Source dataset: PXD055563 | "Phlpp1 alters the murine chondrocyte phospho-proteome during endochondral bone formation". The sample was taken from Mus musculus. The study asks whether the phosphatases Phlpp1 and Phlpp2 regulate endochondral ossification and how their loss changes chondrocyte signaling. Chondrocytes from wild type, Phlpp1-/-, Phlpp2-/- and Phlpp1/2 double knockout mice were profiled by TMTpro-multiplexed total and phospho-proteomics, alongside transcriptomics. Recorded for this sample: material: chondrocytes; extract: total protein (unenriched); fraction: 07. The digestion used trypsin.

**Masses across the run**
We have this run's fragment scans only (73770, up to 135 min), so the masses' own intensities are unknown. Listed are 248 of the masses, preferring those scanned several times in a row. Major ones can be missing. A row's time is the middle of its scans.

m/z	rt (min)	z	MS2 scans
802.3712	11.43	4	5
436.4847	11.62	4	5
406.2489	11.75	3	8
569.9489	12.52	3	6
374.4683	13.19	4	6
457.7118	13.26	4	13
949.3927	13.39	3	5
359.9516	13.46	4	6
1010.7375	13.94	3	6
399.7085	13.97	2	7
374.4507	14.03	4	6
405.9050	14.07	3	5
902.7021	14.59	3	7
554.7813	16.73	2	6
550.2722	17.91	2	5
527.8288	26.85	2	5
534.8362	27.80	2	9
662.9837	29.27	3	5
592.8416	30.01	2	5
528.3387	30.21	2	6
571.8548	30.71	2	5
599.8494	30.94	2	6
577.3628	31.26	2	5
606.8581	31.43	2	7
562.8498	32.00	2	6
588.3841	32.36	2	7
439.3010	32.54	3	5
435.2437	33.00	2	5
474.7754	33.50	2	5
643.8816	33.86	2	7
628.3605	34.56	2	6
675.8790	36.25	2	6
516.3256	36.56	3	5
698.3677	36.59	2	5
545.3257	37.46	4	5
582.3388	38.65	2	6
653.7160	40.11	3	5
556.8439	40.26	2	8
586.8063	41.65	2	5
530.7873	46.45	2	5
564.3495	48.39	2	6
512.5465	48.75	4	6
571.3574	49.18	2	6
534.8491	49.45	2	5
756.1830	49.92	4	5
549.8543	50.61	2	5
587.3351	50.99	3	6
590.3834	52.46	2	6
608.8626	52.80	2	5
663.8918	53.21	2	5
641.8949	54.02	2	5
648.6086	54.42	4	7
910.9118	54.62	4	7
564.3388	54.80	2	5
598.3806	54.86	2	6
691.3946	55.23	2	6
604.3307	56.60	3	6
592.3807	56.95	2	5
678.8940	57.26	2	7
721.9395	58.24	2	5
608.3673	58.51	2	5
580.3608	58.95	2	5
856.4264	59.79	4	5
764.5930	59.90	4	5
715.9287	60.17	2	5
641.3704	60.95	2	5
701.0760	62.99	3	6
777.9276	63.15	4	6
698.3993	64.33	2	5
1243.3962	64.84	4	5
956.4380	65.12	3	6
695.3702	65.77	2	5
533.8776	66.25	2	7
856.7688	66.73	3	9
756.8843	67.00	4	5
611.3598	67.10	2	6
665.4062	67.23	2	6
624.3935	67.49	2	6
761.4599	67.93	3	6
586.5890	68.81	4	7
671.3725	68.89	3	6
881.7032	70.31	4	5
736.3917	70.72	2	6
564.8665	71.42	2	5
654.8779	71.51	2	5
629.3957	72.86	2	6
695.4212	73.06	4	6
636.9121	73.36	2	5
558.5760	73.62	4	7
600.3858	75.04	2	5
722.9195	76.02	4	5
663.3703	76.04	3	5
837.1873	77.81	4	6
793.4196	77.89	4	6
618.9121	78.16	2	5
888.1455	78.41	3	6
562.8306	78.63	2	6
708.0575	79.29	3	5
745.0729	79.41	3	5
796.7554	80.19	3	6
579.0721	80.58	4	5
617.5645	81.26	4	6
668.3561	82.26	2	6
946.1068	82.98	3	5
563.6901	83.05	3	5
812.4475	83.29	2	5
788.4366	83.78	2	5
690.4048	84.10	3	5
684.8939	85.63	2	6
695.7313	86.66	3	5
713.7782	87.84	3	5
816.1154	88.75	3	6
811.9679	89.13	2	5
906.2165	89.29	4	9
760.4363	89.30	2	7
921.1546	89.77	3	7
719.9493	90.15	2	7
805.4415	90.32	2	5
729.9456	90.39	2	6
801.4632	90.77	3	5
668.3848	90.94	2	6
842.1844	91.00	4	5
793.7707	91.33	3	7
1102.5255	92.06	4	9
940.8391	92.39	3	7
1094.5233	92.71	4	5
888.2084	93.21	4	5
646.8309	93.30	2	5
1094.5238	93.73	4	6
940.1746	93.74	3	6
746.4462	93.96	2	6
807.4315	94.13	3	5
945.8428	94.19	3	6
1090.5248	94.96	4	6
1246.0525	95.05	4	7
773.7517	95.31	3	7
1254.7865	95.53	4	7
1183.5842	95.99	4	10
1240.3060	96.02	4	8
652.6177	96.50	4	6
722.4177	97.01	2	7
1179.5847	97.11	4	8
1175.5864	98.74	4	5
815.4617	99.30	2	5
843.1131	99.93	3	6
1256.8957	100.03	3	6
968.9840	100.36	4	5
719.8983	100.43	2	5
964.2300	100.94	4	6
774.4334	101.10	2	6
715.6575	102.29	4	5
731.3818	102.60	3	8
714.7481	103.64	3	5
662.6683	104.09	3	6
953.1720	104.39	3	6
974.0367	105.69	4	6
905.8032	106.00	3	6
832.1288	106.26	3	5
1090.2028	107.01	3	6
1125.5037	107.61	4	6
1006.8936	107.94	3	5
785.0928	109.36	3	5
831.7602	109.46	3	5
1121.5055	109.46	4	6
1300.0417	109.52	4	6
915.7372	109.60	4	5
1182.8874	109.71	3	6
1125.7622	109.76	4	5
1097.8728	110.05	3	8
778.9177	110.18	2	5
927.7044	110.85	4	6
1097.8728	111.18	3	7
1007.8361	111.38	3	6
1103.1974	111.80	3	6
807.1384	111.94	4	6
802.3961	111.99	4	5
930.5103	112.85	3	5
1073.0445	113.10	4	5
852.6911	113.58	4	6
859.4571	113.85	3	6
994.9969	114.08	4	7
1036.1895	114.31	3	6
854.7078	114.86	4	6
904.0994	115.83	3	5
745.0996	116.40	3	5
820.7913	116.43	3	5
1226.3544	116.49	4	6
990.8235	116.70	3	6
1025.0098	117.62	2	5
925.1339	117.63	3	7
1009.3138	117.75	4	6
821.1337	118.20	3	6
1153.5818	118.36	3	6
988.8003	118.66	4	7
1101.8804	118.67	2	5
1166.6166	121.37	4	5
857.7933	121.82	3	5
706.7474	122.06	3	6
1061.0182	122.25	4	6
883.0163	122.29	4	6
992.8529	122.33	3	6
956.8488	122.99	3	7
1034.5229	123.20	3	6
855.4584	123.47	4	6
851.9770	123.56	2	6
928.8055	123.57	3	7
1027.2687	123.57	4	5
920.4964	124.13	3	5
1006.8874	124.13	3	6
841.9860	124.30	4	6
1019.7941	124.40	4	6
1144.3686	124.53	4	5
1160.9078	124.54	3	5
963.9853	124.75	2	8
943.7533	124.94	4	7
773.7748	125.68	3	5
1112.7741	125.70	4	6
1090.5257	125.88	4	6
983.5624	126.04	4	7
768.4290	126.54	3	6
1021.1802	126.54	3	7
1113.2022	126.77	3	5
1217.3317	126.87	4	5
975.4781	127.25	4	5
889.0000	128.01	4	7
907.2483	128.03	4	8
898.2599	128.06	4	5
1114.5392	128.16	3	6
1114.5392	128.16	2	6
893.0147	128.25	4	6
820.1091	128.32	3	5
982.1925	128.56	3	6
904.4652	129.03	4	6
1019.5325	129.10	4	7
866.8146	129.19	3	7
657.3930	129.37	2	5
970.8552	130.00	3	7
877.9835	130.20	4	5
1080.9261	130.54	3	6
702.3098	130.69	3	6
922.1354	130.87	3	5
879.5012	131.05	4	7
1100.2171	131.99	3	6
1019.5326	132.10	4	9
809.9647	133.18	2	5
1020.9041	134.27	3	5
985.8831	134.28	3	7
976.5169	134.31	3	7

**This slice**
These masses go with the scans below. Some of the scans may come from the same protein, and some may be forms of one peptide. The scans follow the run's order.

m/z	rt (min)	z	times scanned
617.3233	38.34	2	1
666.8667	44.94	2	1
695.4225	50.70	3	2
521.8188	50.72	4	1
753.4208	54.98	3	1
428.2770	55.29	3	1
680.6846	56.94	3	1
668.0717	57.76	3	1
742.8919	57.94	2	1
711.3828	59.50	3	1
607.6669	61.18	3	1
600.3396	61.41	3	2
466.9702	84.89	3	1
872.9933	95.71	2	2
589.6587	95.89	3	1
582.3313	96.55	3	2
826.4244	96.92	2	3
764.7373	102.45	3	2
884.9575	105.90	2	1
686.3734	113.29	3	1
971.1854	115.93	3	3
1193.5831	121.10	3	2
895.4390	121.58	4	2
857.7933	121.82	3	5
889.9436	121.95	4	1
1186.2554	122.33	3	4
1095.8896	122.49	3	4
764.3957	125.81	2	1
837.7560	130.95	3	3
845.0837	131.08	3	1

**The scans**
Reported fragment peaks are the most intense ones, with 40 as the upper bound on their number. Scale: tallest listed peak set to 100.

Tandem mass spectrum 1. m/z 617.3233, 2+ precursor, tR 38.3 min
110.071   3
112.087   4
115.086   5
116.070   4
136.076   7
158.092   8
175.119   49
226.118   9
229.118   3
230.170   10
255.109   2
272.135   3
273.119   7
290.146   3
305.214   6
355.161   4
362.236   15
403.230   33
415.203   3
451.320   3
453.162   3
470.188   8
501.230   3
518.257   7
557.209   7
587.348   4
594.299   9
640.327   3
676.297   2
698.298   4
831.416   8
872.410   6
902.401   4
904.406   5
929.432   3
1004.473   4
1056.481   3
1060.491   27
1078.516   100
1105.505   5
Rank 1: [+304.2071]-GPQEDLDR
Estimated confidence: confident
Alternatives: none
Fragment matches:
110.071   3 "?"
112.087   4 "imm. R-NH3"
115.086   5 "?"
116.070   4 "?"
136.076   7 "?"
158.092   8 "y_1-NH3"
175.119   49 "y_1"
226.118   9 "?"
229.118   3 "?"
230.170   10 "?"
255.109   2 "?"
272.135   3 "y_2-H2O"
273.119   7 "y_2-NH3"
290.146   3 "y_2"
305.214   6 "intact tag"
355.161   4 "internal PQE"
362.236   15 "b_1"
403.230   33 "y_3"
415.203   3 "?"
451.320   3 "?"
453.162   3 "?"
470.188   8 "internal PQED"
501.230   3 "y_4-NH3"
518.257   7 "y_4"
557.209   7 "?"
587.348   4 "b_3"
594.299   9 "?"
640.327   3 "?"
676.297   2 "?"
698.298   4 "internal PQEDLD"
831.416   8 "b_5"
872.410   6 "y_7"
902.401   4 "?"
904.406   5 "?"
929.432   3 "?"
1004.473   4 "?"
1056.481   3 "?"
1060.491   27 "?"
1078.516   100 "?"
1105.505   5 "?"

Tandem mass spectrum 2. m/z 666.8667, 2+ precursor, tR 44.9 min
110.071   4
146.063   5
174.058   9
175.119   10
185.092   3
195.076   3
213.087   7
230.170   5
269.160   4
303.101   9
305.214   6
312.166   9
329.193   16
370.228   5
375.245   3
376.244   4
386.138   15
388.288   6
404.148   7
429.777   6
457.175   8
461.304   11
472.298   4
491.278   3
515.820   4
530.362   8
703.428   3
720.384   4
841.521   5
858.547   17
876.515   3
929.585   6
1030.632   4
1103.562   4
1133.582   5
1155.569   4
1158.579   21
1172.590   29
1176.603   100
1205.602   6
Rank 1: [+42.0106]-METAPK[+304.2071]PGR
Estimated confidence: confident
Alternatives: none
Fragment matches:
110.071   4 "?"
146.063   5 "a_1"
174.058   9 "b_1"
175.119   10 "y_1"
185.092   3 "?"
195.076   3 "?"
213.087   7 "?"
230.170   5 "?"
269.160   4 "?"
303.101   9 "b_2"
305.214   6 "intact tag"
312.166   9 "y_3-NH3"
329.193   16 "y_3"
370.228   5 "?"
375.245   3 "?"
376.244   4 "?"
386.138   15 "b_3-H2O"
388.288   6 "?"
404.148   7 "b_3"
429.777   6 "y_5++"
457.175   8 "b_4-H2O"
461.304   11 "?"
472.298   4 "?"
491.278   3 "?"
515.820   4 "y_7++"
530.362   8 "?"
703.428   3 "?"
720.384   4 "?"
841.521   5 "y_5-NH3"
858.547   17 "y_5"
876.515   3 "?"
929.585   6 "y_6"
1030.632   4 "y_7"
1103.562   4 "?"
1133.582   5 "?"
1155.569   4 "?"
1158.579   21 "?"
1172.590   29 "?"
1176.603   100 "?"
1205.602   6 "?"

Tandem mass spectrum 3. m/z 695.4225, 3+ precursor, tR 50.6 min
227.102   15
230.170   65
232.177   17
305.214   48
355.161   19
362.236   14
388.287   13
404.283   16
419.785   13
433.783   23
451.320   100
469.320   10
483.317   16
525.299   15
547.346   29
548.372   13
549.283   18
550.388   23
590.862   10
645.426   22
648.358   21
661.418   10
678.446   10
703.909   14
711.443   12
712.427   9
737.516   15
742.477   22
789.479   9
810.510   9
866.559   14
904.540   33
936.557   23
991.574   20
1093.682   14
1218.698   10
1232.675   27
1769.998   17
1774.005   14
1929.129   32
Rank 1: [+304.2071]-K[+304.2071]EVQSPEQVK[+304.2071]
Estimated confidence: confident
Alternatives: none
Fragment matches:
227.102   15 "internal PE"
230.170   65 "?"
232.177   17 "?"
305.214   48 "intact tag"
355.161   19 "internal PEQ"
362.236   14 "?"
388.287   13 "?"
404.283   16 "?"
419.785   13 "?"
433.783   23 "b_2++"
451.320   100 "y_1"
469.320   10 "?"
483.317   16 "b_3++"
525.299   15 "?"
547.346   29 "b_4++"
548.372   13 "?"
549.283   18 "?"
550.388   23 "y_2"
590.862   10 "b_5++"
645.426   22 "?"
648.358   21 "?"
661.418   10 "y_3-NH3"
678.446   10 "y_3"
703.909   14 "b_7++"
711.443   12 "?"
712.427   9 "?"
737.516   15 "b_1"
742.477   22 "?"
789.479   9 "y_4-H2O"
810.510   9 "?"
866.559   14 "b_2"
904.540   33 "y_5"
936.557   23 "?"
991.574   20 "y_6"
1093.682   14 "b_4"
1218.698   10 "y_8"
1232.675   27 "?"
1769.998   17 "?"
1774.005   14 "?"
1929.129   32 "?"

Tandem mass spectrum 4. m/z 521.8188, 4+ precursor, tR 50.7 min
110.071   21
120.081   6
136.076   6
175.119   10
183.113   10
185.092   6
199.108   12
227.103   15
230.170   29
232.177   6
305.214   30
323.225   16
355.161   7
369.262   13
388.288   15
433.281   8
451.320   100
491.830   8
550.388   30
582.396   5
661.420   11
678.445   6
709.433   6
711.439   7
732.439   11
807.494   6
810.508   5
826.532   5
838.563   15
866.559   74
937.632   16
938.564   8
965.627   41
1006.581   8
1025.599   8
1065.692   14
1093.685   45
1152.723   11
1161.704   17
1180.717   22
Same neutral mass as scan 3, in a different charge state and at about the same time. Shared peaks include that scan's b_2, b_4, y_1, y_2 and y_3.
Rank 1: [+304.2071]-K[+304.2071]EVQSPEQVK[+304.2071]
Estimated confidence: confident
Alternatives: none
Fragment matches:
110.071   21 "?"
120.081   6 "?"
136.076   6 "?"
175.119   10 "?"
183.113   10 "?"
185.092   6 "internal SP"
199.108   12 "internal PE-CO"
227.103   15 "internal PE"
230.170   29 "?"
232.177   6 "?"
305.214   30 "intact tag"
323.225   16 "?"
355.161   7 "internal PEQ"
369.262   13 "b_1++"
388.288   15 "?"
433.281   8 "?"
451.320   100 "y_1"
491.830   8 "?"
550.388   30 "y_2"
582.396   5 "?"
661.420   11 "y_3-NH3"
678.445   6 "y_3"
709.433   6 "?"
711.439   7 "?"
732.439   11 "?"
807.494   6 "y_4"
810.508   5 "?"
826.532   5 "?"
838.563   15 "a_2"
866.559   74 "b_2"
937.632   16 "a_3"
938.564   8 "?"
965.627   41 "b_3"
1006.581   8 "?"
1025.599   8 "?"
1065.692   14 "a_4"
1093.685   45 "b_4"
1152.723   11 "a_5"
1161.704   17 "?"
1180.717   22 "b_5"

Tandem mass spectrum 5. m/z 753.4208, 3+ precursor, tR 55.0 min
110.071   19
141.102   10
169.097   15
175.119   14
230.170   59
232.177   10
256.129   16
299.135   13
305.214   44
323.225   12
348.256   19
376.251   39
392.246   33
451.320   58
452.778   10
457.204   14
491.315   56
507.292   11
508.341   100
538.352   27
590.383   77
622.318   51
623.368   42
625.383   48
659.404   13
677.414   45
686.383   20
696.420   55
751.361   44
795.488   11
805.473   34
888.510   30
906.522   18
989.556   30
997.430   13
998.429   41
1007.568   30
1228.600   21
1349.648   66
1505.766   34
Rank 1: [+304.2071]-SVVSQTTPASSNVASSK[+304.2071]
Estimated confidence: confident
Alternatives: none
Fragment matches:
110.071   19 "?"
141.102   10 "internal PA-CO"
169.097   15 "internal PA"
175.119   14 "?"
230.170   59 "?"
232.177   10 "?"
256.129   16 "internal PAS"
299.135   13 "?"
305.214   44 "intact tag"
323.225   12 "?"
348.256   19 "?"
376.251   39 "?"
392.246   33 "b_1"
451.320   58 "y_1"
452.778   10 "?"
457.204   14 "internal PASSN"
491.315   56 "b_2"
507.292   11 "?"
508.341   100 "?"
538.352   27 "y_2"
590.383   77 "b_3"
622.318   51 "?"
623.368   42 "?"
625.383   48 "y_3"
659.404   13 "b_4-H2O"
677.414   45 "b_4"
686.383   20 "?"
696.420   55 "y_4"
751.361   44 "?"
795.488   11 "y_5"
805.473   34 "b_5"
888.510   30 "b_6-H2O"
906.522   18 "b_6"
989.556   30 "b_7-H2O"
997.430   13 "?"
998.429   41 "?"
1007.568   30 "b_7"
1228.600   21 "?"
1349.648   66 "?"
1505.766   34 "?"

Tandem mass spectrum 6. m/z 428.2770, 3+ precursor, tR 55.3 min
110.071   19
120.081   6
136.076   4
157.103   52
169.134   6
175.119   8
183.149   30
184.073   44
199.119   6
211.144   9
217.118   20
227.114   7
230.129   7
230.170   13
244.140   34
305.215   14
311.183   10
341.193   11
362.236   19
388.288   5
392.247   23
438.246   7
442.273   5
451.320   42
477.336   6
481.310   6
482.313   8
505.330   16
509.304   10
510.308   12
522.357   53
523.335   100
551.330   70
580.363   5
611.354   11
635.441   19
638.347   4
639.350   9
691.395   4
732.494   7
Rank 1: RSPPIPLAK[+304.2071]
Estimated confidence: confident
Alternatives: none
Fragment matches:
110.071   19 "?"
120.081   6 "?"
136.076   4 "?"
157.103   52 "?"
169.134   6 "?"
175.119   8 "?"
183.149   30 "?"
184.073   44 "?"
199.119   6 "?"
211.144   9 "?"
217.118   20 "?"
227.114   7 "b_2-NH3"
230.129   7 "?"
230.170   13 "?"
244.140   34 "b_2"
305.215   14 "intact tag"
311.183   10 "?"
341.193   11 "b_3"
362.236   19 "?"
388.288   5 "?"
392.247   23 "?"
438.246   7 "b_4"
442.273   5 "?"
451.320   42 "y_1"
477.336   6 "?"
481.310   6 "?"
482.313   8 "?"
505.330   16 "y_2-NH3"
509.304   10 "?"
510.308   12 "?"
522.357   53 "y_2"
523.335   100 "a_5"
551.330   70 "b_5"
580.363   5 "?"
611.354   11 "?"
635.441   19 "y_3"
638.347   4 "?"
639.350   9 "?"
691.395   4 "?"
732.494   7 "y_4"

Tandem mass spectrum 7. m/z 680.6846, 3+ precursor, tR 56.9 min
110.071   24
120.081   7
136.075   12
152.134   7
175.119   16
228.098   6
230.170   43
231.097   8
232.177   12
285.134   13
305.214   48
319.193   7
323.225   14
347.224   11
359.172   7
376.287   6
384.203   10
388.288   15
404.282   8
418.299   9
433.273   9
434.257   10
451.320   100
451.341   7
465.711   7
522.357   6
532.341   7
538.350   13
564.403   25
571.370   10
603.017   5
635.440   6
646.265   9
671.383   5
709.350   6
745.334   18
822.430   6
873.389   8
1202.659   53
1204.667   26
Rank 1: FHVM[+15.9949]DVQGSTEASAIK[+304.2071]
Estimated confidence: confident
Alternatives: none
Fragment matches:
110.071   24 "imm. H"
120.081   7 "imm. F"
136.075   12 "?"
152.134   7 "?"
175.119   16 "?"
228.098   6 "?"
230.170   43 "?"
231.097   8 "?"
232.177   12 "?"
285.134   13 "b_2"
305.214   48 "intact tag"
319.193   7 "?"
323.225   14 "?"
347.224   11 "?"
359.172   7 "?"
376.287   6 "?"
384.203   10 "b_3"
388.288   15 "?"
404.282   8 "?"
418.299   9 "?"
433.273   9 "?"
434.257   10 "?"
451.320   100 "y_1"
451.341   7 "?"
465.711   7 "b_8++"
522.357   6 "?"
532.341   7 "?"
538.350   13 "?"
564.403   25 "y_2"
571.370   10 "?"
603.017   5 "?"
635.440   6 "y_3"
646.265   9 "b_5"
671.383   5 "?"
709.350   6 "?"
745.334   18 "b_6"
822.430   6 "?"
873.389   8 "b_7"
1202.659   53 "?"
1204.667   26 "?"

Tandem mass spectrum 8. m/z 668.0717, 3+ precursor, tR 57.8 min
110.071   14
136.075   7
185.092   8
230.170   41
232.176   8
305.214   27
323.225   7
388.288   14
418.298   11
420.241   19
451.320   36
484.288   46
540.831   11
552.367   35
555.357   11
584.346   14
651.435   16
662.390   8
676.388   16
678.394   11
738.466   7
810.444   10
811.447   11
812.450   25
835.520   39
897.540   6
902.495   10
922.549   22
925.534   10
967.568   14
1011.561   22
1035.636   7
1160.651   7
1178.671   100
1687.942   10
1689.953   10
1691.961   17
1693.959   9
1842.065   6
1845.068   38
Rank 1: [+304.2071]-DK[+304.2071]DISPSVTK[+304.2071]
Estimated confidence: confident
Alternatives: none
Fragment matches:
110.071   14 "?"
136.075   7 "?"
185.092   8 "?"
230.170   41 "?"
232.176   8 "?"
305.214   27 "intact tag"
323.225   7 "?"
388.288   14 "?"
418.298   11 "?"
420.241   19 "b_1"
451.320   36 "y_1"
484.288   46 "b_3++"
540.831   11 "b_4++"
552.367   35 "y_2"
555.357   11 "?"
584.346   14 "b_5++"
651.435   16 "y_3"
662.390   8 "precursor-NH3+++"
676.388   16 "b_7++"
678.394   11 "?"
738.466   7 "y_4"
810.444   10 "?"
811.447   11 "?"
812.450   25 "?"
835.520   39 "y_5"
897.540   6 "?"
902.495   10 "?"
922.549   22 "y_6"
925.534   10 "?"
967.568   14 "b_3"
1011.561   22 "?"
1035.636   7 "y_7"
1160.651   7 "?"
1178.671   100 "?"
1687.942   10 "?"
1689.953   10 "?"
1691.961   17 "?"
1693.959   9 "?"
1842.065   6 "?"
1845.068   38 "?"

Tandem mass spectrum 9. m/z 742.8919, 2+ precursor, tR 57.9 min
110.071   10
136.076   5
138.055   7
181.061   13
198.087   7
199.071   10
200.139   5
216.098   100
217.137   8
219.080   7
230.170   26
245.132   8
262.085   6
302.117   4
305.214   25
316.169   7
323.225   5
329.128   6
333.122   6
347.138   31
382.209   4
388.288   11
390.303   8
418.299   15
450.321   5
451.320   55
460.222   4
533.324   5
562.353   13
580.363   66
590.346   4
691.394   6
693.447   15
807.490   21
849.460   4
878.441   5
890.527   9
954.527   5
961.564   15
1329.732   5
Rank 1: SQMLAM[+15.9949]NIEK[+304.2071]
Estimated confidence: confident
Alternatives: none
Fragment matches:
110.071   10 "?"
136.076   5 "?"
138.055   7 "?"
181.061   13 "?"
198.087   7 "b_2-H2O"
199.071   10 "b_2-NH3"
200.139   5 "?"
216.098   100 "b_2"
217.137   8 "internal ML-CO"
219.080   7 "internal AM[+15.9949]"
230.170   26 "?"
245.132   8 "internal ML"
262.085   6 "internal M[+15.9949]N"
302.117   4 "?"
305.214   25 "intact tag"
316.169   7 "internal MLA"
323.225   5 "?"
329.128   6 "b_3-H2O"
333.122   6 "internal AM[+15.9949]N"
347.138   31 "b_3"
382.209   4 "?"
388.288   11 "?"
390.303   8 "?"
418.299   15 "?"
450.321   5 "?"
451.320   55 "y_1"
460.222   4 "b_4"
533.324   5 "?"
562.353   13 "y_2-H2O"
580.363   66 "y_2"
590.346   4 "?"
691.394   6 "?"
693.447   15 "y_3"
807.490   21 "y_4"
849.460   4 "?"
878.441   5 "?"
890.527   9 "y_5-CH4SO"
954.527   5 "y_5"
961.564   15 "y_6-CH4SO"
1329.732   5 "?"

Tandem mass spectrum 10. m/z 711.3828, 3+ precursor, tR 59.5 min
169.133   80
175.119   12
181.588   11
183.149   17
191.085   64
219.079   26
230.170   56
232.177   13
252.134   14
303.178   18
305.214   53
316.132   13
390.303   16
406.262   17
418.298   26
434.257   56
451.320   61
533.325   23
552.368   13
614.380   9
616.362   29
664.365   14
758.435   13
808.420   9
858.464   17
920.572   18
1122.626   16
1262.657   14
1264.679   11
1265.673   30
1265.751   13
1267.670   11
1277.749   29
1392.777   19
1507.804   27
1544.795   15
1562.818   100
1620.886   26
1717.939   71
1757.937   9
Rank 1: M[+15.9949]APVPLDDSNRPASLTK[+304.2071]
Estimated confidence: confident
Alternatives: none
Fragment matches:
169.133   80 "?"
175.119   12 "?"
181.588   11 "?"
183.149   17 "?"
191.085   64 "a_2"
219.079   26 "b_2"
230.170   56 "?"
232.177   13 "?"
252.134   14 "b_3-CH4SO"
303.178   18 "?"
305.214   53 "intact tag"
316.132   13 "b_3"
390.303   16 "?"
406.262   17 "?"
418.298   26 "?"
434.257   56 "?"
451.320   61 "y_1"
533.325   23 "?"
552.368   13 "y_2"
614.380   9 "?"
616.362   29 "?"
664.365   14 "?"
758.435   13 "?"
808.420   9 "?"
858.464   17 "?"
920.572   18 "y_6"
1122.626   16 "?"
1262.657   14 "?"
1264.679   11 "?"
1265.673   30 "?"
1265.751   13 "?"
1267.670   11 "?"
1277.749   29 "y_9"
1392.777   19 "y_10"
1507.804   27 "y_11"
1544.795   15 "?"
1562.818   100 "?"
1620.886   26 "y_12"
1717.939   71 "y_13"
1757.937   9 "?"

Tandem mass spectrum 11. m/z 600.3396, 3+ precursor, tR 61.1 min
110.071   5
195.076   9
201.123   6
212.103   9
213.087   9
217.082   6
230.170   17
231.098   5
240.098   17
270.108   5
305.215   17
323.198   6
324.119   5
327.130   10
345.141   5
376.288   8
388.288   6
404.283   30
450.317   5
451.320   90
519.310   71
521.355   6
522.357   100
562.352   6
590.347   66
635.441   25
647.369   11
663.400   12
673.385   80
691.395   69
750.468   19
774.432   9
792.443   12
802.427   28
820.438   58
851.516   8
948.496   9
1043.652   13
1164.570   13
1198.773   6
Rank 1: [+304.2071]-VDATEQTDLAK[+304.2071]
Estimated confidence: confident
Alternatives: none
Fragment matches:
110.071   5 "?"
195.076   9 "?"
201.123   6 "?"
212.103   9 "?"
213.087   9 "internal TE-H2O"
217.082   6 "internal TD"
230.170   17 "?"
231.098   5 "internal TE"
240.098   17 "?"
270.108   5 "?"
305.215   17 "intact tag"
323.198   6 "?"
324.119   5 "?"
327.130   10 "internal QTD-H2O"
345.141   5 "internal QTD"
376.288   8 "a_1"
388.288   6 "?"
404.283   30 "b_1"
450.317   5 "?"
451.320   90 "y_1"
519.310   71 "b_2"
521.355   6 "?"
522.357   100 "y_2"
562.352   6 "a_3"
590.347   66 "b_3"
635.441   25 "y_3"
647.369   11 "?"
663.400   12 "a_4"
673.385   80 "b_4-H2O"
691.395   69 "b_4"
750.468   19 "y_4"
774.432   9 "?"
792.443   12 "a_5"
802.427   28 "b_5-H2O"
820.438   58 "b_5"
851.516   8 "y_5"
948.496   9 "b_6"
1043.652   13 "?"
1164.570   13 "b_8"
1198.773   6 "?"

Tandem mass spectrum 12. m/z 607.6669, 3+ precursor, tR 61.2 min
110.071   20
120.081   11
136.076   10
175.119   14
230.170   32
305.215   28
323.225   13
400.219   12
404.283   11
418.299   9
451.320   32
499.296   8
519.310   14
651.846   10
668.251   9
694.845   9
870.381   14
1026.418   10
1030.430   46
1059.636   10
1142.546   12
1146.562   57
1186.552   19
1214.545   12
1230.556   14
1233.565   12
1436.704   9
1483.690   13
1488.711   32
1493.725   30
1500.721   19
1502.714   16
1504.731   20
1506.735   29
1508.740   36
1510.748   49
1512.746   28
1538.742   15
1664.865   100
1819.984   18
Rank 1: [+304.2071]-VDATEQTDLAK[+304.2071], carrying a sodium ion in place of a proton (+21.982 Da) at an undetermined site
Estimated confidence: possible
Alternatives: none
Fragment matches:
110.071   20 "?"
120.081   11 "?"
136.076   10 "?"
175.119   14 "?"
230.170   32 "?"
305.215   28 "intact tag"
323.225   13 "?"
400.219   12 "?"
404.283   11 "b_1"
418.299   9 "?"
451.320   32 "y_1"
499.296   8 "?"
519.310   14 "b_2"
651.846   10 "y_9++"
668.251   9 "?"
694.845   9 "?"
870.381   14 "?"
1026.418   10 "?"
1030.430   46 "?"
1059.636   10 "?"
1142.546   12 "?"
1146.562   57 "?"
1186.552   19 "b_8"
1214.545   12 "?"
1230.556   14 "?"
1233.565   12 "?"
1436.704   9 "?"
1483.690   13 "?"
1488.711   32 "?"
1493.725   30 "?"
1500.721   19 "?"
1502.714   16 "?"
1504.731   20 "?"
1506.735   29 "?"
1508.740   36 "?"
1510.748   49 "?"
1512.746   28 "?"
1538.742   15 "?"
1664.865   100 "?"
1819.984   18 "?"

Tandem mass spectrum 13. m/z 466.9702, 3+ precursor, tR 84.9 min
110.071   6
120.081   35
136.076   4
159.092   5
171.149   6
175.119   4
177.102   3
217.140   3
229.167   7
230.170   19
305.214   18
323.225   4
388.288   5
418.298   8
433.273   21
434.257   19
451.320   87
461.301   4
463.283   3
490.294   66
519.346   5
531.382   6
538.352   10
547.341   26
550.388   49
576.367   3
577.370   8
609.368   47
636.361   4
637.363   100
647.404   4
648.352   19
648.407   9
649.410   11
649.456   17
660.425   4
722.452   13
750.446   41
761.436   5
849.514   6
Rank 1: [+304.2071]-QGFIVVK[+304.2071]
Estimated confidence: confident
Alternatives: none
Fragment matches:
110.071   6 "?"
120.081   35 "imm. F"
136.076   4 "?"
159.092   5 "?"
171.149   6 "?"
175.119   4 "?"
177.102   3 "?"
217.140   3 "?"
229.167   7 "?"
230.170   19 "?"
305.214   18 "intact tag"
323.225   4 "?"
388.288   5 "?"
418.298   8 "?"
433.273   21 "b_1"
434.257   19 "?"
451.320   87 "y_1"
461.301   4 "?"
463.283   3 "?"
490.294   66 "b_2"
519.346   5 "?"
531.382   6 "?"
538.352   10 "?"
547.341   26 "?"
550.388   49 "y_2"
576.367   3 "?"
577.370   8 "?"
609.368   47 "a_3"
636.361   4 "?"
637.363   100 "b_3"
647.404   4 "?"
648.352   19 "?"
648.407   9 "?"
649.410   11 "?"
649.456   17 "y_3"
660.425   4 "?"
722.452   13 "a_4"
750.446   41 "b_4"
761.436   5 "?"
849.514   6 "b_5"

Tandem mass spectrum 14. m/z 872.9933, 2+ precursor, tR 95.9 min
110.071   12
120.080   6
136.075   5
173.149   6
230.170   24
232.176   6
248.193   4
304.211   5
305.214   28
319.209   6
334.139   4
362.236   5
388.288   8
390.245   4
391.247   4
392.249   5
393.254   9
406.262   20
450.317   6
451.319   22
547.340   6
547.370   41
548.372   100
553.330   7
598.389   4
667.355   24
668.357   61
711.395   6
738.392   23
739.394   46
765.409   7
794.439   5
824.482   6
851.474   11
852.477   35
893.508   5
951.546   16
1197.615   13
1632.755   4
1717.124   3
Rank 1: [+304.2071]-TFDAIVMDPK[+304.2071]
Estimated confidence: confident
Alternatives: none
Fragment matches:
110.071   12 "?"
120.080   6 "imm. F"
136.075   5 "?"
173.149   6 "?"
230.170   24 "?"
232.176   6 "?"
248.193   4 "?"
304.211   5 "?"
305.214   28 "intact tag"
319.209   6 "?"
334.139   4 "internal FDA"
362.236   5 "?"
388.288   8 "?"
390.245   4 "?"
391.247   4 "?"
392.249   5 "?"
393.254   9 "?"
406.262   20 "b_1"
450.317   6 "?"
451.319   22 "y_1"
547.340   6 "?"
547.370   41 "?"
548.372   100 "y_2"
553.330   7 "b_2"
598.389   4 "?"
667.355   24 "?"
668.357   61 "b_3"
711.395   6 "a_4"
738.392   23 "?"
739.394   46 "b_4"
765.409   7 "?"
794.439   5 "y_4"
824.482   6 "a_5"
851.474   11 "?"
852.477   35 "b_5"
893.508   5 "y_5"
951.546   16 "b_6"
1197.615   13 "b_8"
1632.755   4 "?"
1717.124   3 "?"

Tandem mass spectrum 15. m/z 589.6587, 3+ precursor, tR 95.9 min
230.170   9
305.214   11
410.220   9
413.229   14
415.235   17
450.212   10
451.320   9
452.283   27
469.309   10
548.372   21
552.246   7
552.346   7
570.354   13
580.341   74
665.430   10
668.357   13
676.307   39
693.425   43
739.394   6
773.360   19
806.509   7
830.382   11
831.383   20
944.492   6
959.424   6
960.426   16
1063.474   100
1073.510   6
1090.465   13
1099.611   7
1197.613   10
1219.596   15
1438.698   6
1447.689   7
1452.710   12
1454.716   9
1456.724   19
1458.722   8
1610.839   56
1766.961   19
Rank 1: [+304.2071]-TFDAIVMDPK[+304.2071] plus a sodium ion in place of a proton (+21.982 Da), site not determined
Estimated confidence: possible
Alternatives: none
Fragment matches:
230.170   9 "?"
305.214   11 "intact tag"
410.220   9 "?"
413.229   14 "?"
415.235   17 "?"
450.212   10 "?"
451.320   9 "y_1"
452.283   27 "?"
469.309   10 "?"
548.372   21 "y_2"
552.246   7 "?"
552.346   7 "?"
570.354   13 "?"
580.341   74 "?"
665.430   10 "?"
668.357   13 "b_3"
676.307   39 "?"
693.425   43 "?"
739.394   6 "b_4"
773.360   19 "?"
806.509   7 "?"
830.382   11 "?"
831.383   20 "?"
944.492   6 "?"
959.424   6 "?"
960.426   16 "?"
1063.474   100 "?"
1073.510   6 "?"
1090.465   13 "?"
1099.611   7 "y_7"
1197.613   10 "y_8-NH3"
1219.596   15 "b_8"
1438.698   6 "?"
1447.689   7 "?"
1452.710   12 "?"
1454.716   9 "?"
1456.724   19 "?"
1458.722   8 "?"
1610.839   56 "?"
1766.961   19 "precursor"

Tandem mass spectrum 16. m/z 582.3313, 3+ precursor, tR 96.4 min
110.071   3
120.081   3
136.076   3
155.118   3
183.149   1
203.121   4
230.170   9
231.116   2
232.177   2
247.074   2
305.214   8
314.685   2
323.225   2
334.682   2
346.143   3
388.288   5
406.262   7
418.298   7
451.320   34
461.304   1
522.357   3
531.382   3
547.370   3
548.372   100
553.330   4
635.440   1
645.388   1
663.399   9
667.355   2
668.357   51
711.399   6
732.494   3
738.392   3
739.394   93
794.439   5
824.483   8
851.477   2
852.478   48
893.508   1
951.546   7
The same neutral mass as scan 14, at another charge. Shared peaks include that scan's b_3, b_4, b_5, b_6, y_1, y_2, y_4 and y_5.
Rank 1: [+304.2071]-TFDAIVMDPK[+304.2071]
Estimated confidence: confident
Alternatives: none
Fragment matches:
110.071   3 "?"
120.081   3 "imm. F"
136.076   3 "?"
155.118   3 "?"
183.149   1 "?"
203.121   4 "internal VM-CO"
230.170   9 "?"
231.116   2 "internal VM"
232.177   2 "?"
247.074   2 "internal MD"
305.214   8 "intact tag"
314.685   2 "?"
323.225   2 "?"
334.682   2 "?"
346.143   3 "internal VMD"
388.288   5 "?"
406.262   7 "b_1"
418.298   7 "?"
451.320   34 "y_1"
461.304   1 "?"
522.357   3 "?"
531.382   3 "?"
547.370   3 "?"
548.372   100 "y_2"
553.330   4 "b_2"
635.440   1 "?"
645.388   1 "y_3-H2O"
663.399   9 "y_3"
667.355   2 "?"
668.357   51 "b_3"
711.399   6 "a_4"
732.494   3 "?"
738.392   3 "?"
739.394   93 "b_4"
794.439   5 "y_4"
824.483   8 "a_5"
851.477   2 "?"
852.478   48 "b_5"
893.508   1 "y_5"
951.546   7 "b_6"

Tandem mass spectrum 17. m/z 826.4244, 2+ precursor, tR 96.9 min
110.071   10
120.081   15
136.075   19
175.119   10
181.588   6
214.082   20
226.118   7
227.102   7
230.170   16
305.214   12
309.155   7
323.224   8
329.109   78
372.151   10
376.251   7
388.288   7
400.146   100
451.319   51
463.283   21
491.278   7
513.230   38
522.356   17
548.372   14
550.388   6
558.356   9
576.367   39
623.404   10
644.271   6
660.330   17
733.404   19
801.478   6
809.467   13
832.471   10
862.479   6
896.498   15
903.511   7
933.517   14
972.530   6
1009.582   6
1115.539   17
Rank 1: not identified

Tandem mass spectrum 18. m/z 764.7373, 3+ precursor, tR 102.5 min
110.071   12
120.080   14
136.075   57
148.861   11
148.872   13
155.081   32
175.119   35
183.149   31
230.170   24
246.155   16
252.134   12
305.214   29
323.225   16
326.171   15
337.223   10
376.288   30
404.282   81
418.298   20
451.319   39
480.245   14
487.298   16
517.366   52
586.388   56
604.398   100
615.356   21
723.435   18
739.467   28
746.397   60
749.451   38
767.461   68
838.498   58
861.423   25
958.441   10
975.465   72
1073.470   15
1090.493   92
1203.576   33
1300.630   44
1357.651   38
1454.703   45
Rank 1: [+304.2071]-VLSYAPGPLDNDMQQLAR
Estimated confidence: confident
Alternatives: none
Fragment matches:
110.071   12 "?"
120.080   14 "?"
136.075   57 "imm. Y"
148.861   11 "?"
148.872   13 "?"
155.081   32 "internal PG"
175.119   35 "y_1"
183.149   31 "?"
230.170   24 "?"
246.155   16 "y_2"
252.134   12 "internal PGP"
305.214   29 "intact tag"
323.225   16 "?"
326.171   15 "internal PLD"
337.223   10 "?"
376.288   30 "a_1"
404.282   81 "b_1"
418.298   20 "?"
451.319   39 "?"
480.245   14 "internal PGPLD"
487.298   16 "y_4"
517.366   52 "b_2"
586.388   56 "b_3-H2O"
604.398   100 "b_3"
615.356   21 "y_5"
723.435   18 "?"
739.467   28 "a_4"
746.397   60 "y_6"
749.451   38 "b_4-H2O"
767.461   68 "b_4"
838.498   58 "b_5"
861.423   25 "y_7"
958.441   10 "y_8-NH3"
975.465   72 "y_8"
1073.470   15 "y_9-NH3"
1090.493   92 "y_9"
1203.576   33 "y_10"
1300.630   44 "y_11"
1357.651   38 "y_12"
1454.703   45 "y_13"

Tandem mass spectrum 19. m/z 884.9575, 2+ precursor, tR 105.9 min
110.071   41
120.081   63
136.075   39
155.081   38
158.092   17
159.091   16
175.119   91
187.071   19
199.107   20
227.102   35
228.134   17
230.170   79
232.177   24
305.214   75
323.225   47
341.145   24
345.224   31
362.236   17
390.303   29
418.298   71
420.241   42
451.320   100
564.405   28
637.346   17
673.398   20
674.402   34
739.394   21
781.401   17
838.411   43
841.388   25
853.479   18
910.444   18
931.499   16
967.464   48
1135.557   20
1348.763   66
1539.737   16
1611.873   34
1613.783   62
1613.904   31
Rank 1: [+304.2071]-LMC[+57.0215]EINVMEAVR
Estimated confidence: probable
Alternatives: none
Fragment matches:
110.071   41 "?"
120.081   63 "?"
136.075   39 "?"
155.081   38 "?"
158.092   17 "y_1-NH3"
159.091   16 "?"
175.119   91 "y_1"
187.071   19 "?"
199.107   20 "?"
227.102   35 "?"
228.134   17 "?"
230.170   79 "?"
232.177   24 "?"
305.214   75 "intact tag"
323.225   47 "?"
341.145   24 "?"
345.224   31 "y_3"
362.236   17 "?"
390.303   29 "a_1"
418.298   71 "b_1"
420.241   42 "?"
451.320   100 "?"
564.405   28 "?"
637.346   17 "?"
673.398   20 "?"
674.402   34 "?"
739.394   21 "?"
781.401   17 "?"
838.411   43 "b_4"
841.388   25 "?"
853.479   18 "?"
910.444   18 "?"
931.499   16 "y_8"
967.464   48 "?"
1135.557   20 "?"
1348.763   66 "?"
1539.737   16 "?"
1611.873   34 "?"
1613.783   62 "?"
1613.904   31 "?"
Probably mixed in: [+304.2071]-GSSTGSEGPAPGFPENLSLLK[+304.2071], charge 3, m/z 885.15; its peaks: y_1 451.320, y_2 564.405, b_4 637.346, b_6 781.401, b_7 910.444, b_8 967.464, b_10 1135.557

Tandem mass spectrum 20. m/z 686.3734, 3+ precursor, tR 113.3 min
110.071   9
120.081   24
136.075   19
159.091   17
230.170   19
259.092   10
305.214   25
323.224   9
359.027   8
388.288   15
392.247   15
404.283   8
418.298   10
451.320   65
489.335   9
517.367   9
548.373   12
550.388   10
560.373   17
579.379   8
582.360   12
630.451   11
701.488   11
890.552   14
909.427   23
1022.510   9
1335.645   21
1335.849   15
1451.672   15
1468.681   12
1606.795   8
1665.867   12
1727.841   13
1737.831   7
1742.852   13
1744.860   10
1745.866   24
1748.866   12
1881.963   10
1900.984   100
Rank 1: not identified

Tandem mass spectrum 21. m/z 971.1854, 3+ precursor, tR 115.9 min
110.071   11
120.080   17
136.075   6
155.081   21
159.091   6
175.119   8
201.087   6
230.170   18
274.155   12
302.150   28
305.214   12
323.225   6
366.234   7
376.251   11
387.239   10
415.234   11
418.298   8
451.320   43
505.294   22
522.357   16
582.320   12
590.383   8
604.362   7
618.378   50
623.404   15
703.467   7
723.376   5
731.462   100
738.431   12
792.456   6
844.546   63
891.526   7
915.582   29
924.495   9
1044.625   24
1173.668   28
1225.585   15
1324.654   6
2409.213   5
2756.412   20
Rank 1: [+304.2071]-AELLLAEEPGFLVGEDGEDTAK[+304.2071]
Estimated confidence: confident
Alternatives: none
Fragment matches:
110.071   11 "?"
120.080   17 "imm. F"
136.075   6 "?"
155.081   21 "internal PG"
159.091   6 "?"
175.119   8 "?"
201.087   6 "internal AE"
230.170   18 "?"
274.155   12 "?"
302.150   28 "internal PGF"
305.214   12 "intact tag"
323.225   6 "?"
366.234   7 "?"
376.251   11 "b_1"
387.239   10 "?"
415.234   11 "internal PGFL"
418.298   8 "?"
451.320   43 "y_1"
505.294   22 "b_2"
522.357   16 "y_2"
582.320   12 "?"
590.383   8 "a_3"
604.362   7 "?"
618.378   50 "b_3"
623.404   15 "y_3"
703.467   7 "a_4"
723.376   5 "?"
731.462   100 "b_4"
738.431   12 "y_4"
792.456   6 "?"
844.546   63 "b_5"
891.526   7 "?"
915.582   29 "b_6"
924.495   9 "y_6"
1044.625   24 "b_7"
1173.668   28 "b_8"
1225.585   15 "y_9"
1324.654   6 "y_10"
2409.213   5 "?"
2756.412   20 "?"

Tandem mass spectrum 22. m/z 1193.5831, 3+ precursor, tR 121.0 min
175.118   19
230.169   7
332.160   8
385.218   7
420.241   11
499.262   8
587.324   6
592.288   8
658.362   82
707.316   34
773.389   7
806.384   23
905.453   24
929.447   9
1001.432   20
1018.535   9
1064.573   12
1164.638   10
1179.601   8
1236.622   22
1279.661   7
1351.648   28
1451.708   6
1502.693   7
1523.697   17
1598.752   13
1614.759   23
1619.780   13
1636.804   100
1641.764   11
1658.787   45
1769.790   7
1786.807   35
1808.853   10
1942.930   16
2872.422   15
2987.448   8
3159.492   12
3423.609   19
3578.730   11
Rank 1: [+304.2071]-DGDDVVIIGLFQGDGDPAYLQYQDAANNLR, carrying a sodium ion in place of a proton (+21.982 Da) at an undetermined site
Estimated confidence: possible
Alternatives: none
Fragment matches:
175.118   19 "y_1"
230.169   7 "?"
332.160   8 "internal PAY"
385.218   7 "y_3-NH3"
420.241   11 "b_1"
499.262   8 "y_4-NH3"
587.324   6 "y_5"
592.288   8 "b_3"
658.362   82 "y_6"
707.316   34 "b_4"
773.389   7 "y_7"
806.384   23 "b_5"
905.453   24 "b_6"
929.447   9 "?"
1001.432   20 "?"
1018.535   9 "b_7"
1064.573   12 "?"
1164.638   10 "?"
1179.601   8 "?"
1236.622   22 "?"
1279.661   7 "?"
1351.648   28 "?"
1451.708   6 "?"
1502.693   7 "?"
1523.697   17 "?"
1598.752   13 "?"
1614.759   23 "?"
1619.780   13 "y_14-NH3"
1636.804   100 "y_14"
1641.764   11 "?"
1658.787   45 "?"
1769.790   7 "?"
1786.807   35 "?"
1808.853   10 "y_16"
1942.930   16 "b_16"
2872.422   15 "y_26"
2987.448   8 "y_27"
3159.492   12 "y_29"
3423.609   19 "?"
3578.730   11 "precursor"

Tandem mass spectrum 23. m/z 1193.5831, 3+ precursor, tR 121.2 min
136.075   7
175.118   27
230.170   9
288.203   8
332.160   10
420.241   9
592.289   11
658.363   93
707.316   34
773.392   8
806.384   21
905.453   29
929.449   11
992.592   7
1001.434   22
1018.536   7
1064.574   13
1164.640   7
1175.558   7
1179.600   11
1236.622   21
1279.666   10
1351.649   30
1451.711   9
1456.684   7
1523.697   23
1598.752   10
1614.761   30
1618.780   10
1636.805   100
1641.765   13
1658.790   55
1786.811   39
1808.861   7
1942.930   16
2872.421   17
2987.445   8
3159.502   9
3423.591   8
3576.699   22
Rank 1: [+304.2071]-DGDDVVIIGLFQGDGDPAYLQYQDAANNLR and a sodium ion in place of a proton (+21.982 Da), position not fixed by the fragments
Estimated confidence: possible
Alternatives: none
Fragment matches:
136.075   7 "imm. Y"
175.118   27 "y_1"
230.170   9 "?"
288.203   8 "y_2"
332.160   10 "internal PAY"
420.241   9 "b_1"
592.289   11 "b_3"
658.363   93 "y_6"
707.316   34 "b_4"
773.392   8 "y_7"
806.384   21 "b_5"
905.453   29 "b_6"
929.449   11 "?"
992.592   7 "?"
1001.434   22 "?"
1018.536   7 "b_7"
1064.574   13 "?"
1164.640   7 "?"
1175.558   7 "?"
1179.600   11 "?"
1236.622   21 "?"
1279.666   10 "?"
1351.649   30 "?"
1451.711   9 "?"
1456.684   7 "?"
1523.697   23 "?"
1598.752   10 "?"
1614.761   30 "?"
1618.780   10 "?"
1636.805   100 "y_14"
1641.765   13 "?"
1658.790   55 "?"
1786.811   39 "?"
1808.861   7 "y_16"
1942.930   16 "b_16"
2872.421   17 "y_26"
2987.445   8 "y_27"
3159.502   9 "y_29"
3423.591   8 "?"
3576.699   22 "?"

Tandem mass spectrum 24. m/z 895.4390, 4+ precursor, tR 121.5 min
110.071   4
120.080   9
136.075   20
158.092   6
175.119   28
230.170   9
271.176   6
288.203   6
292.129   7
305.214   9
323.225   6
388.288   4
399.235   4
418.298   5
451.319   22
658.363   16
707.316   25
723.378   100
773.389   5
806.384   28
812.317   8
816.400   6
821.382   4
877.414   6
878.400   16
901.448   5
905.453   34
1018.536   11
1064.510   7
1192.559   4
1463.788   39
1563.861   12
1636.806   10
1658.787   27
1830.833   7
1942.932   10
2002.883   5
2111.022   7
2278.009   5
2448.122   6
Rank 1: [+304.2071]-DGDDVVIIGLFQGDGDPAYLQYQDAANNLR with a sodium ion in place of a proton (+21.982 Da); the site is not settled
Estimated confidence: probable
Alternatives: none
Fragment matches:
110.071   4 "?"
120.080   9 "imm. F"
136.075   20 "imm. Y"
158.092   6 "y_1-NH3"
175.119   28 "y_1"
230.170   9 "?"
271.176   6 "y_2-NH3"
288.203   6 "y_2"
292.129   7 "internal QY"
305.214   9 "intact tag"
323.225   6 "?"
388.288   4 "?"
399.235   4 "?"
418.298   5 "?"
451.319   22 "?"
658.363   16 "y_6"
707.316   25 "b_4"
723.378   100 "?"
773.389   5 "y_7"
806.384   28 "b_5"
812.317   8 "?"
816.400   6 "?"
821.382   4 "?"
877.414   6 "?"
878.400   16 "y_15-H2O++"
901.448   5 "y_8"
905.453   34 "b_6"
1018.536   11 "b_7"
1064.510   7 "y_9"
1192.559   4 "y_10"
1463.788   39 "?"
1563.861   12 "?"
1636.806   10 "y_14"
1658.787   27 "?"
1830.833   7 "y_16"
1942.932   10 "b_16"
2002.883   5 "y_18"
2111.022   7 "b_18"
2278.009   5 "y_20"
2448.122   6 "y_22"

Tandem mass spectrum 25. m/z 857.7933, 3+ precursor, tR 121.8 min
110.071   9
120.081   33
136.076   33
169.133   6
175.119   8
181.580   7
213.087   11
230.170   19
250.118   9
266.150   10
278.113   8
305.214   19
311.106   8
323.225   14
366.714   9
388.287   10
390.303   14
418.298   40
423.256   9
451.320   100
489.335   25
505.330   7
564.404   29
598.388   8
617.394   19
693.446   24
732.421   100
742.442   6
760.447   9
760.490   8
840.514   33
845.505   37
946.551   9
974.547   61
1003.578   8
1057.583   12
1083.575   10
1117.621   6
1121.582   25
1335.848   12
Rank 1: [+304.2071]-IAQDLEM[+15.9949]YGINYFEIK[+304.2071]
Estimated confidence: confident
Alternatives: none
Fragment matches:
110.071   9 "?"
120.081   33 "imm. F"
136.076   33 "imm. Y"
169.133   6 "?"
175.119   8 "?"
181.580   7 "?"
213.087   11 "?"
230.170   19 "?"
250.118   9 "internal NY-CO"
266.150   10 "?"
278.113   8 "internal NY"
305.214   19 "intact tag"
311.106   8 "internal M[+15.9949]Y"
323.225   14 "?"
366.714   9 "?"
388.287   10 "?"
390.303   14 "a_1"
418.298   40 "b_1"
423.256   9 "?"
451.320   100 "y_1"
489.335   25 "b_2"
505.330   7 "?"
564.404   29 "y_2"
598.388   8 "?"
617.394   19 "b_3"
693.446   24 "y_3"
732.421   100 "b_4"
742.442   6 "?"
760.447   9 "?"
760.490   8 "?"
840.514   33 "y_4"
845.505   37 "b_5"
946.551   9 "a_6"
974.547   61 "b_6"
1003.578   8 "y_5"
1057.583   12 "b_7-CH4SO"
1083.575   10 "?"
1117.621   6 "y_6"
1121.582   25 "b_7"
1335.848   12 "?"

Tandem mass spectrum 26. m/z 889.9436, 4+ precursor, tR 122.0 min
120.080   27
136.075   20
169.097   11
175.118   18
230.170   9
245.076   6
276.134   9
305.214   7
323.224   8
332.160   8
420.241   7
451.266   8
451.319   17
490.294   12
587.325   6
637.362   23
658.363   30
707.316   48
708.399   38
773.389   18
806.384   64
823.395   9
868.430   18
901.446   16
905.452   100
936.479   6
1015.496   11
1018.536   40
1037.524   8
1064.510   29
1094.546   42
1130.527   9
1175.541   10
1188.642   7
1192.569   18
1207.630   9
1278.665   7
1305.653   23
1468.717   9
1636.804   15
Relative to scan 24, the neutral mass is about 21.98 Da lighter. Recurring here: that scan's b_7, y_1, y_6, y_7, y_8, y_9, y_10 and y_14.
Rank 1: [+304.2071]-DGDDVVIIGLFQGDGDPAYLQYQDAANNLR
Estimated confidence: confident
Alternatives: none
Fragment matches:
120.080   27 "imm. F"
136.075   20 "imm. Y"
169.097   11 "internal PA"
175.118   18 "y_1"
230.170   9 "?"
245.076   6 "?"
276.134   9 "internal FQ"
305.214   7 "intact tag"
323.224   8 "?"
332.160   8 "internal PAY"
420.241   7 "b_1"
451.266   8 "?"
451.319   17 "?"
490.294   12 "?"
587.325   6 "y_5"
637.362   23 "?"
658.363   30 "y_6"
707.316   48 "b_4"
708.399   38 "?"
773.389   18 "y_7"
806.384   64 "b_5"
823.395   9 "?"
868.430   18 "?"
901.446   16 "y_8"
905.452   100 "b_6"
936.479   6 "?"
1015.496   11 "?"
1018.536   40 "b_7"
1037.524   8 "?"
1064.510   29 "y_9"
1094.546   42 "?"
1130.527   9 "?"
1175.541   10 "y_10-NH3"
1188.642   7 "b_9"
1192.569   18 "y_10"
1207.630   9 "?"
1278.665   7 "?"
1305.653   23 "y_11"
1468.717   9 "y_12"
1636.804   15 "y_14"

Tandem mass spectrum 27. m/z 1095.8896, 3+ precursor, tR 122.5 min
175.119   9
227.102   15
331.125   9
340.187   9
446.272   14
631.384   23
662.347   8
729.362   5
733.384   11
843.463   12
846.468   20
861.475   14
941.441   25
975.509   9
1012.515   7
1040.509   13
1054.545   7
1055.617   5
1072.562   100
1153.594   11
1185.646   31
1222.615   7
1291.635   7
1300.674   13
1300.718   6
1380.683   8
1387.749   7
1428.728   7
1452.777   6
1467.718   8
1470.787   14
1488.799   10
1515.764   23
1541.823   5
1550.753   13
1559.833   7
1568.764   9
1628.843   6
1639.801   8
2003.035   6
Rank 1: no confident match

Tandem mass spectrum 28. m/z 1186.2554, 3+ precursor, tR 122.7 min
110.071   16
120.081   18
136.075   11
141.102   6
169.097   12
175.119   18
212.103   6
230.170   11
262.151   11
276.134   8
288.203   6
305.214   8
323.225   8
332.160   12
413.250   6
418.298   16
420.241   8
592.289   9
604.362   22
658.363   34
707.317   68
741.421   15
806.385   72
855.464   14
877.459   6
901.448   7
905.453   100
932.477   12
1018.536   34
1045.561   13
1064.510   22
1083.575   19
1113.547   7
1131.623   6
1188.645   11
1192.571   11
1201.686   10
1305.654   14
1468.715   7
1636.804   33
Same neutral mass as scan 26, in a different charge state. Shared peaks include scan 26's y_1, y_6, y_8, y_9, y_10, y_11, y_12 and y_14.
Rank 1: [+304.2071]-DGDDVVIIGLFQGDGDPAYLQYQDAANNLR
Estimated confidence: confident
Alternatives: none
Fragment matches:
110.071   16 "?"
120.081   18 "imm. F"
136.075   11 "imm. Y"
141.102   6 "internal PA-CO"
169.097   12 "internal PA"
175.119   18 "y_1"
212.103   6 "?"
230.170   11 "?"
262.151   11 "?"
276.134   8 "internal FQ"
288.203   6 "y_2"
305.214   8 "intact tag"
323.225   8 "?"
332.160   12 "internal PAY"
413.250   6 "?"
418.298   16 "?"
420.241   8 "b_1"
592.289   9 "b_3"
604.362   22 "?"
658.363   34 "y_6"
707.317   68 "b_4"
741.421   15 "?"
806.385   72 "b_5"
855.464   14 "?"
877.459   6 "a_6"
901.448   7 "y_8"
905.453   100 "b_6"
932.477   12 "?"
1018.536   34 "b_7"
1045.561   13 "?"
1064.510   22 "y_9"
1083.575   19 "?"
1113.547   7 "?"
1131.623   6 "b_8"
1188.645   11 "b_9"
1192.571   11 "y_10"
1201.686   10 "?"
1305.654   14 "y_11"
1468.715   7 "y_12"
1636.804   33 "y_14"

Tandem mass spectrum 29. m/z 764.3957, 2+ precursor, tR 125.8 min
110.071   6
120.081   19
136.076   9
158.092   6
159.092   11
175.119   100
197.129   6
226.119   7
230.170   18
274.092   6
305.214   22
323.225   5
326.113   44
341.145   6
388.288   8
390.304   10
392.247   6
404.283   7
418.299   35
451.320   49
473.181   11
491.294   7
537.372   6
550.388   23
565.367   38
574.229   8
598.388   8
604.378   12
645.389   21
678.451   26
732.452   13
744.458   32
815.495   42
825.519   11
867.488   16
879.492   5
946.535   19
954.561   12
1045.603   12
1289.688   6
Rank 1: [+304.2071]-LFIFETFC[+47.9847]R
Estimated confidence: probable
Alternatives: none
Fragment matches:
110.071   6 "?"
120.081   19 "imm. F"
136.076   9 "?"
158.092   6 "y_1-NH3"
159.092   11 "?"
175.119   100 "y_1"
197.129   6 "?"
226.119   7 "?"
230.170   18 "?"
274.092   6 "?"
305.214   22 "intact tag"
323.225   5 "?"
326.113   44 "y_2"
341.145   6 "?"
388.288   8 "?"
390.304   10 "a_1"
392.247   6 "?"
404.283   7 "?"
418.299   35 "b_1"
451.320   49 "?"
473.181   11 "y_3"
491.294   7 "?"
537.372   6 "a_2"
550.388   23 "?"
565.367   38 "b_2"
574.229   8 "y_4"
598.388   8 "?"
604.378   12 "?"
645.389   21 "?"
678.451   26 "b_3"
732.452   13 "?"
744.458   32 "?"
815.495   42 "?"
825.519   11 "b_4"
867.488   16 "?"
879.492   5 "?"
946.535   19 "?"
954.561   12 "b_5"
1045.603   12 "?"
1289.688   6 "?"

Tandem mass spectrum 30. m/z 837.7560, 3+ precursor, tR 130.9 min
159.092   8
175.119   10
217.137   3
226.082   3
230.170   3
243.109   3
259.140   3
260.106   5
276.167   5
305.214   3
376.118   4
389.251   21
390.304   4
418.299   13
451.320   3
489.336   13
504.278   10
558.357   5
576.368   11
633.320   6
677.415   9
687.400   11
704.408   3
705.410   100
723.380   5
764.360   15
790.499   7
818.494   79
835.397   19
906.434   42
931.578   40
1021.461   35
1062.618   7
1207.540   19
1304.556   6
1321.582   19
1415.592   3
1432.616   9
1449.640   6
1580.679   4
Rank 1: [+304.2071]-LASEILMQNWDAAMEDLTR
Estimated confidence: confident
Alternatives: none
Fragment matches:
159.092   8 "imm. W"
175.119   10 "y_1"
217.137   3 "?"
226.082   3 "?"
230.170   3 "?"
243.109   3 "internal QN"
259.140   3 "y_2-NH3"
260.106   5 "internal MQ"
276.167   5 "y_2"
305.214   3 "intact tag"
376.118   4 "internal MED"
389.251   21 "y_3"
390.304   4 "a_1"
418.299   13 "b_1"
451.320   3 "?"
489.336   13 "b_2"
504.278   10 "y_4"
558.357   5 "b_3-H2O"
576.368   11 "b_3"
633.320   6 "y_5"
677.415   9 "a_4"
687.400   11 "b_4-H2O"
704.408   3 "?"
705.410   100 "b_4"
723.380   5 "?"
764.360   15 "y_6"
790.499   7 "a_5"
818.494   79 "b_5"
835.397   19 "y_7"
906.434   42 "y_8"
931.578   40 "b_6"
1021.461   35 "y_9"
1062.618   7 "b_7"
1207.540   19 "y_10"
1304.556   6 "y_11-NH3"
1321.582   19 "y_11"
1415.592   3 "?"
1432.616   9 "y_12-NH3"
1449.640   6 "y_12"
1580.679   4 "y_13"

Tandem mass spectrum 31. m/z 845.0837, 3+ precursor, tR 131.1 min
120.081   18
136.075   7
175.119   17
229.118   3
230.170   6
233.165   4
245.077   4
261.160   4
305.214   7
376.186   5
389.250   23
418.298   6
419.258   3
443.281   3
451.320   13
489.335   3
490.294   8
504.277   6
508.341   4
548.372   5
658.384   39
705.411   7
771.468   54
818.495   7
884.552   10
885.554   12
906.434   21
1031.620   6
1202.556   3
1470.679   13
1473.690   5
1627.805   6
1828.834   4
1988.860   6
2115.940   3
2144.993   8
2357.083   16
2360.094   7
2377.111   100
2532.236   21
Rank 1: [+304.2071]-LASEILMQNWDAAMEDLTR with a sodium ion in place of a proton (+21.982 Da); the site is not settled
Estimated confidence: possible
Alternatives: none
Fragment matches:
120.081   18 "?"
136.075   7 "?"
175.119   17 "y_1"
229.118   3 "?"
230.170   6 "?"
233.165   4 "?"
245.077   4 "?"
261.160   4 "?"
305.214   7 "intact tag"
376.186   5 "?"
389.250   23 "y_3"
418.298   6 "b_1"
419.258   3 "?"
443.281   3 "?"
451.320   13 "?"
489.335   3 "b_2"
490.294   8 "?"
504.277   6 "y_4"
508.341   4 "?"
548.372   5 "a_3"
658.384   39 "?"
705.411   7 "b_4"
771.468   54 "?"
818.495   7 "b_5"
884.552   10 "?"
885.554   12 "?"
906.434   21 "y_8"
1031.620   6 "?"
1202.556   3 "?"
1470.679   13 "?"
1473.690   5 "?"
1627.805   6 "b_11"
1828.834   4 "y_15"
1988.860   6 "?"
2115.940   3 "y_18"
2144.993   8 "b_16"
2357.083   16 "?"
2360.094   7 "?"
2377.111   100 "?"
2532.236   21 "?"

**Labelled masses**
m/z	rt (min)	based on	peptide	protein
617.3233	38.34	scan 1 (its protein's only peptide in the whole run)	[+304.2071]-GPQEDLDR	Mcat (rests on one peptide)
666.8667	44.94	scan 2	[+42.0106]-METAPK[+304.2071]PGR	Wdr46
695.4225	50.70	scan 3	[+304.2071]-K[+304.2071]EVQSPEQVK[+304.2071]	Bclaf1
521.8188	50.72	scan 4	[+304.2071]-K[+304.2071]EVQSPEQVK[+304.2071]	Bclaf1
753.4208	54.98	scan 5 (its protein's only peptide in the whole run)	[+304.2071]-SVVSQTTPASSNVASSK[+304.2071]	Ppp4r3b (rests on one peptide)
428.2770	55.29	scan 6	RSPPIPLAK[+304.2071]	Pdia4
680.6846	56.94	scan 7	FHVM[+15.9949]DVQGSTEASAIK[+304.2071]	Pdia4
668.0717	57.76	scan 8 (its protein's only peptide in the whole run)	[+304.2071]-DK[+304.2071]DISPSVTK[+304.2071]	Rybp (rests on one peptide)
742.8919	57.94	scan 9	SQMLAM[+15.9949]NIEK[+304.2071]	Eif3e
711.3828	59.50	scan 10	M[+15.9949]APVPLDDSNRPASLTK[+304.2071]	Bclaf1
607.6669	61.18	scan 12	[+304.2071]-VDATEQTDLAK[+304.2071] + a sodium ion in place of a proton (+21.982 Da) (site open) (only a guess)	Pdia4, if the peptide is right
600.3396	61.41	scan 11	[+304.2071]-VDATEQTDLAK[+304.2071]	Pdia4
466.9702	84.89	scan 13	[+304.2071]-QGFIVVK[+304.2071]	Edc4
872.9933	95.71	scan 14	[+304.2071]-TFDAIVMDPK[+304.2071]	Pdia4
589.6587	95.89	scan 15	[+304.2071]-TFDAIVMDPK[+304.2071] + a sodium ion in place of a proton (+21.982 Da) (site open) (only a guess)	Pdia4, if the peptide is right
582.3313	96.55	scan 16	[+304.2071]-TFDAIVMDPK[+304.2071]	Pdia4
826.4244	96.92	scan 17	unlabelled	-
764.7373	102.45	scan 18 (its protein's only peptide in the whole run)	[+304.2071]-VLSYAPGPLDNDMQQLAR	Spr (rests on one peptide)
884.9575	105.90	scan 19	[+304.2071]-LMC[+57.0215]EINVMEAVR	Wdr46
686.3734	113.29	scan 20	unlabelled	-
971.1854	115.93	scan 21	[+304.2071]-AELLLAEEPGFLVGEDGEDTAK[+304.2071]	Wdr46
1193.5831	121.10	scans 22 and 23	[+304.2071]-DGDDVVIIGLFQGDGDPAYLQYQDAANNLR and a sodium ion in place of a proton (+21.982 Da), position not fixed by the fragments (only a guess)	Pdia4, if the peptide is right
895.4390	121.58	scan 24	[+304.2071]-DGDDVVIIGLFQGDGDPAYLQYQDAANNLR, carrying a sodium ion in place of a proton (+21.982 Da) at an undetermined site	Pdia4
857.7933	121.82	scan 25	[+304.2071]-IAQDLEM[+15.9949]YGINYFEIK[+304.2071]	Ezr
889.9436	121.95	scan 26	[+304.2071]-DGDDVVIIGLFQGDGDPAYLQYQDAANNLR	Pdia4
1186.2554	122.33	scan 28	[+304.2071]-DGDDVVIIGLFQGDGDPAYLQYQDAANNLR	Pdia4
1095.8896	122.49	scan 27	unlabelled	-
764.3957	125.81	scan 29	[+304.2071]-LFIFETFC[+47.9847]R	Eif3e
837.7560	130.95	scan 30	[+304.2071]-LASEILMQNWDAAMEDLTR	Eif3e
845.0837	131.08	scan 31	[+304.2071]-LASEILMQNWDAAMEDLTR with a sodium ion in place of a proton (+21.982 Da); the site is not settled (only a guess)	Eif3e, if the peptide is right

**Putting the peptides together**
- Scans 2, 19 and 21: 3 peptides of WD repeat-containing protein 46 (Wdr46, Q9Z0H1). These scans cover residues 1-9, 148-169 and 228-239 of its 622 residues.
- Scans 3, 4 and 10: 2 peptides of Bcl-2-associated transcription factor 1 (Bclaf1, Q8K019). These scans cover residues 490-499 and 549-565 of its 919 residues.
- Scans 6, 7, 11, 14, 16, 24, 26 and 28: 5 peptides of Protein disulfide-isomerase A4 (Pdia4, P08003). These scans cover residues 219-238, 295-324, 364-379 and 527-536 of its 638 residues. Scans 12, 15, 22 and 23 may belong here too.
- Scans 9, 29 and 30: 3 peptides of Eukaryotic translation initiation factor 3 subunit E (Eif3e, P60229). These scans cover residues 173-191, 338-346 and 415-424 of its 445 residues. Scan 31 may belong here too.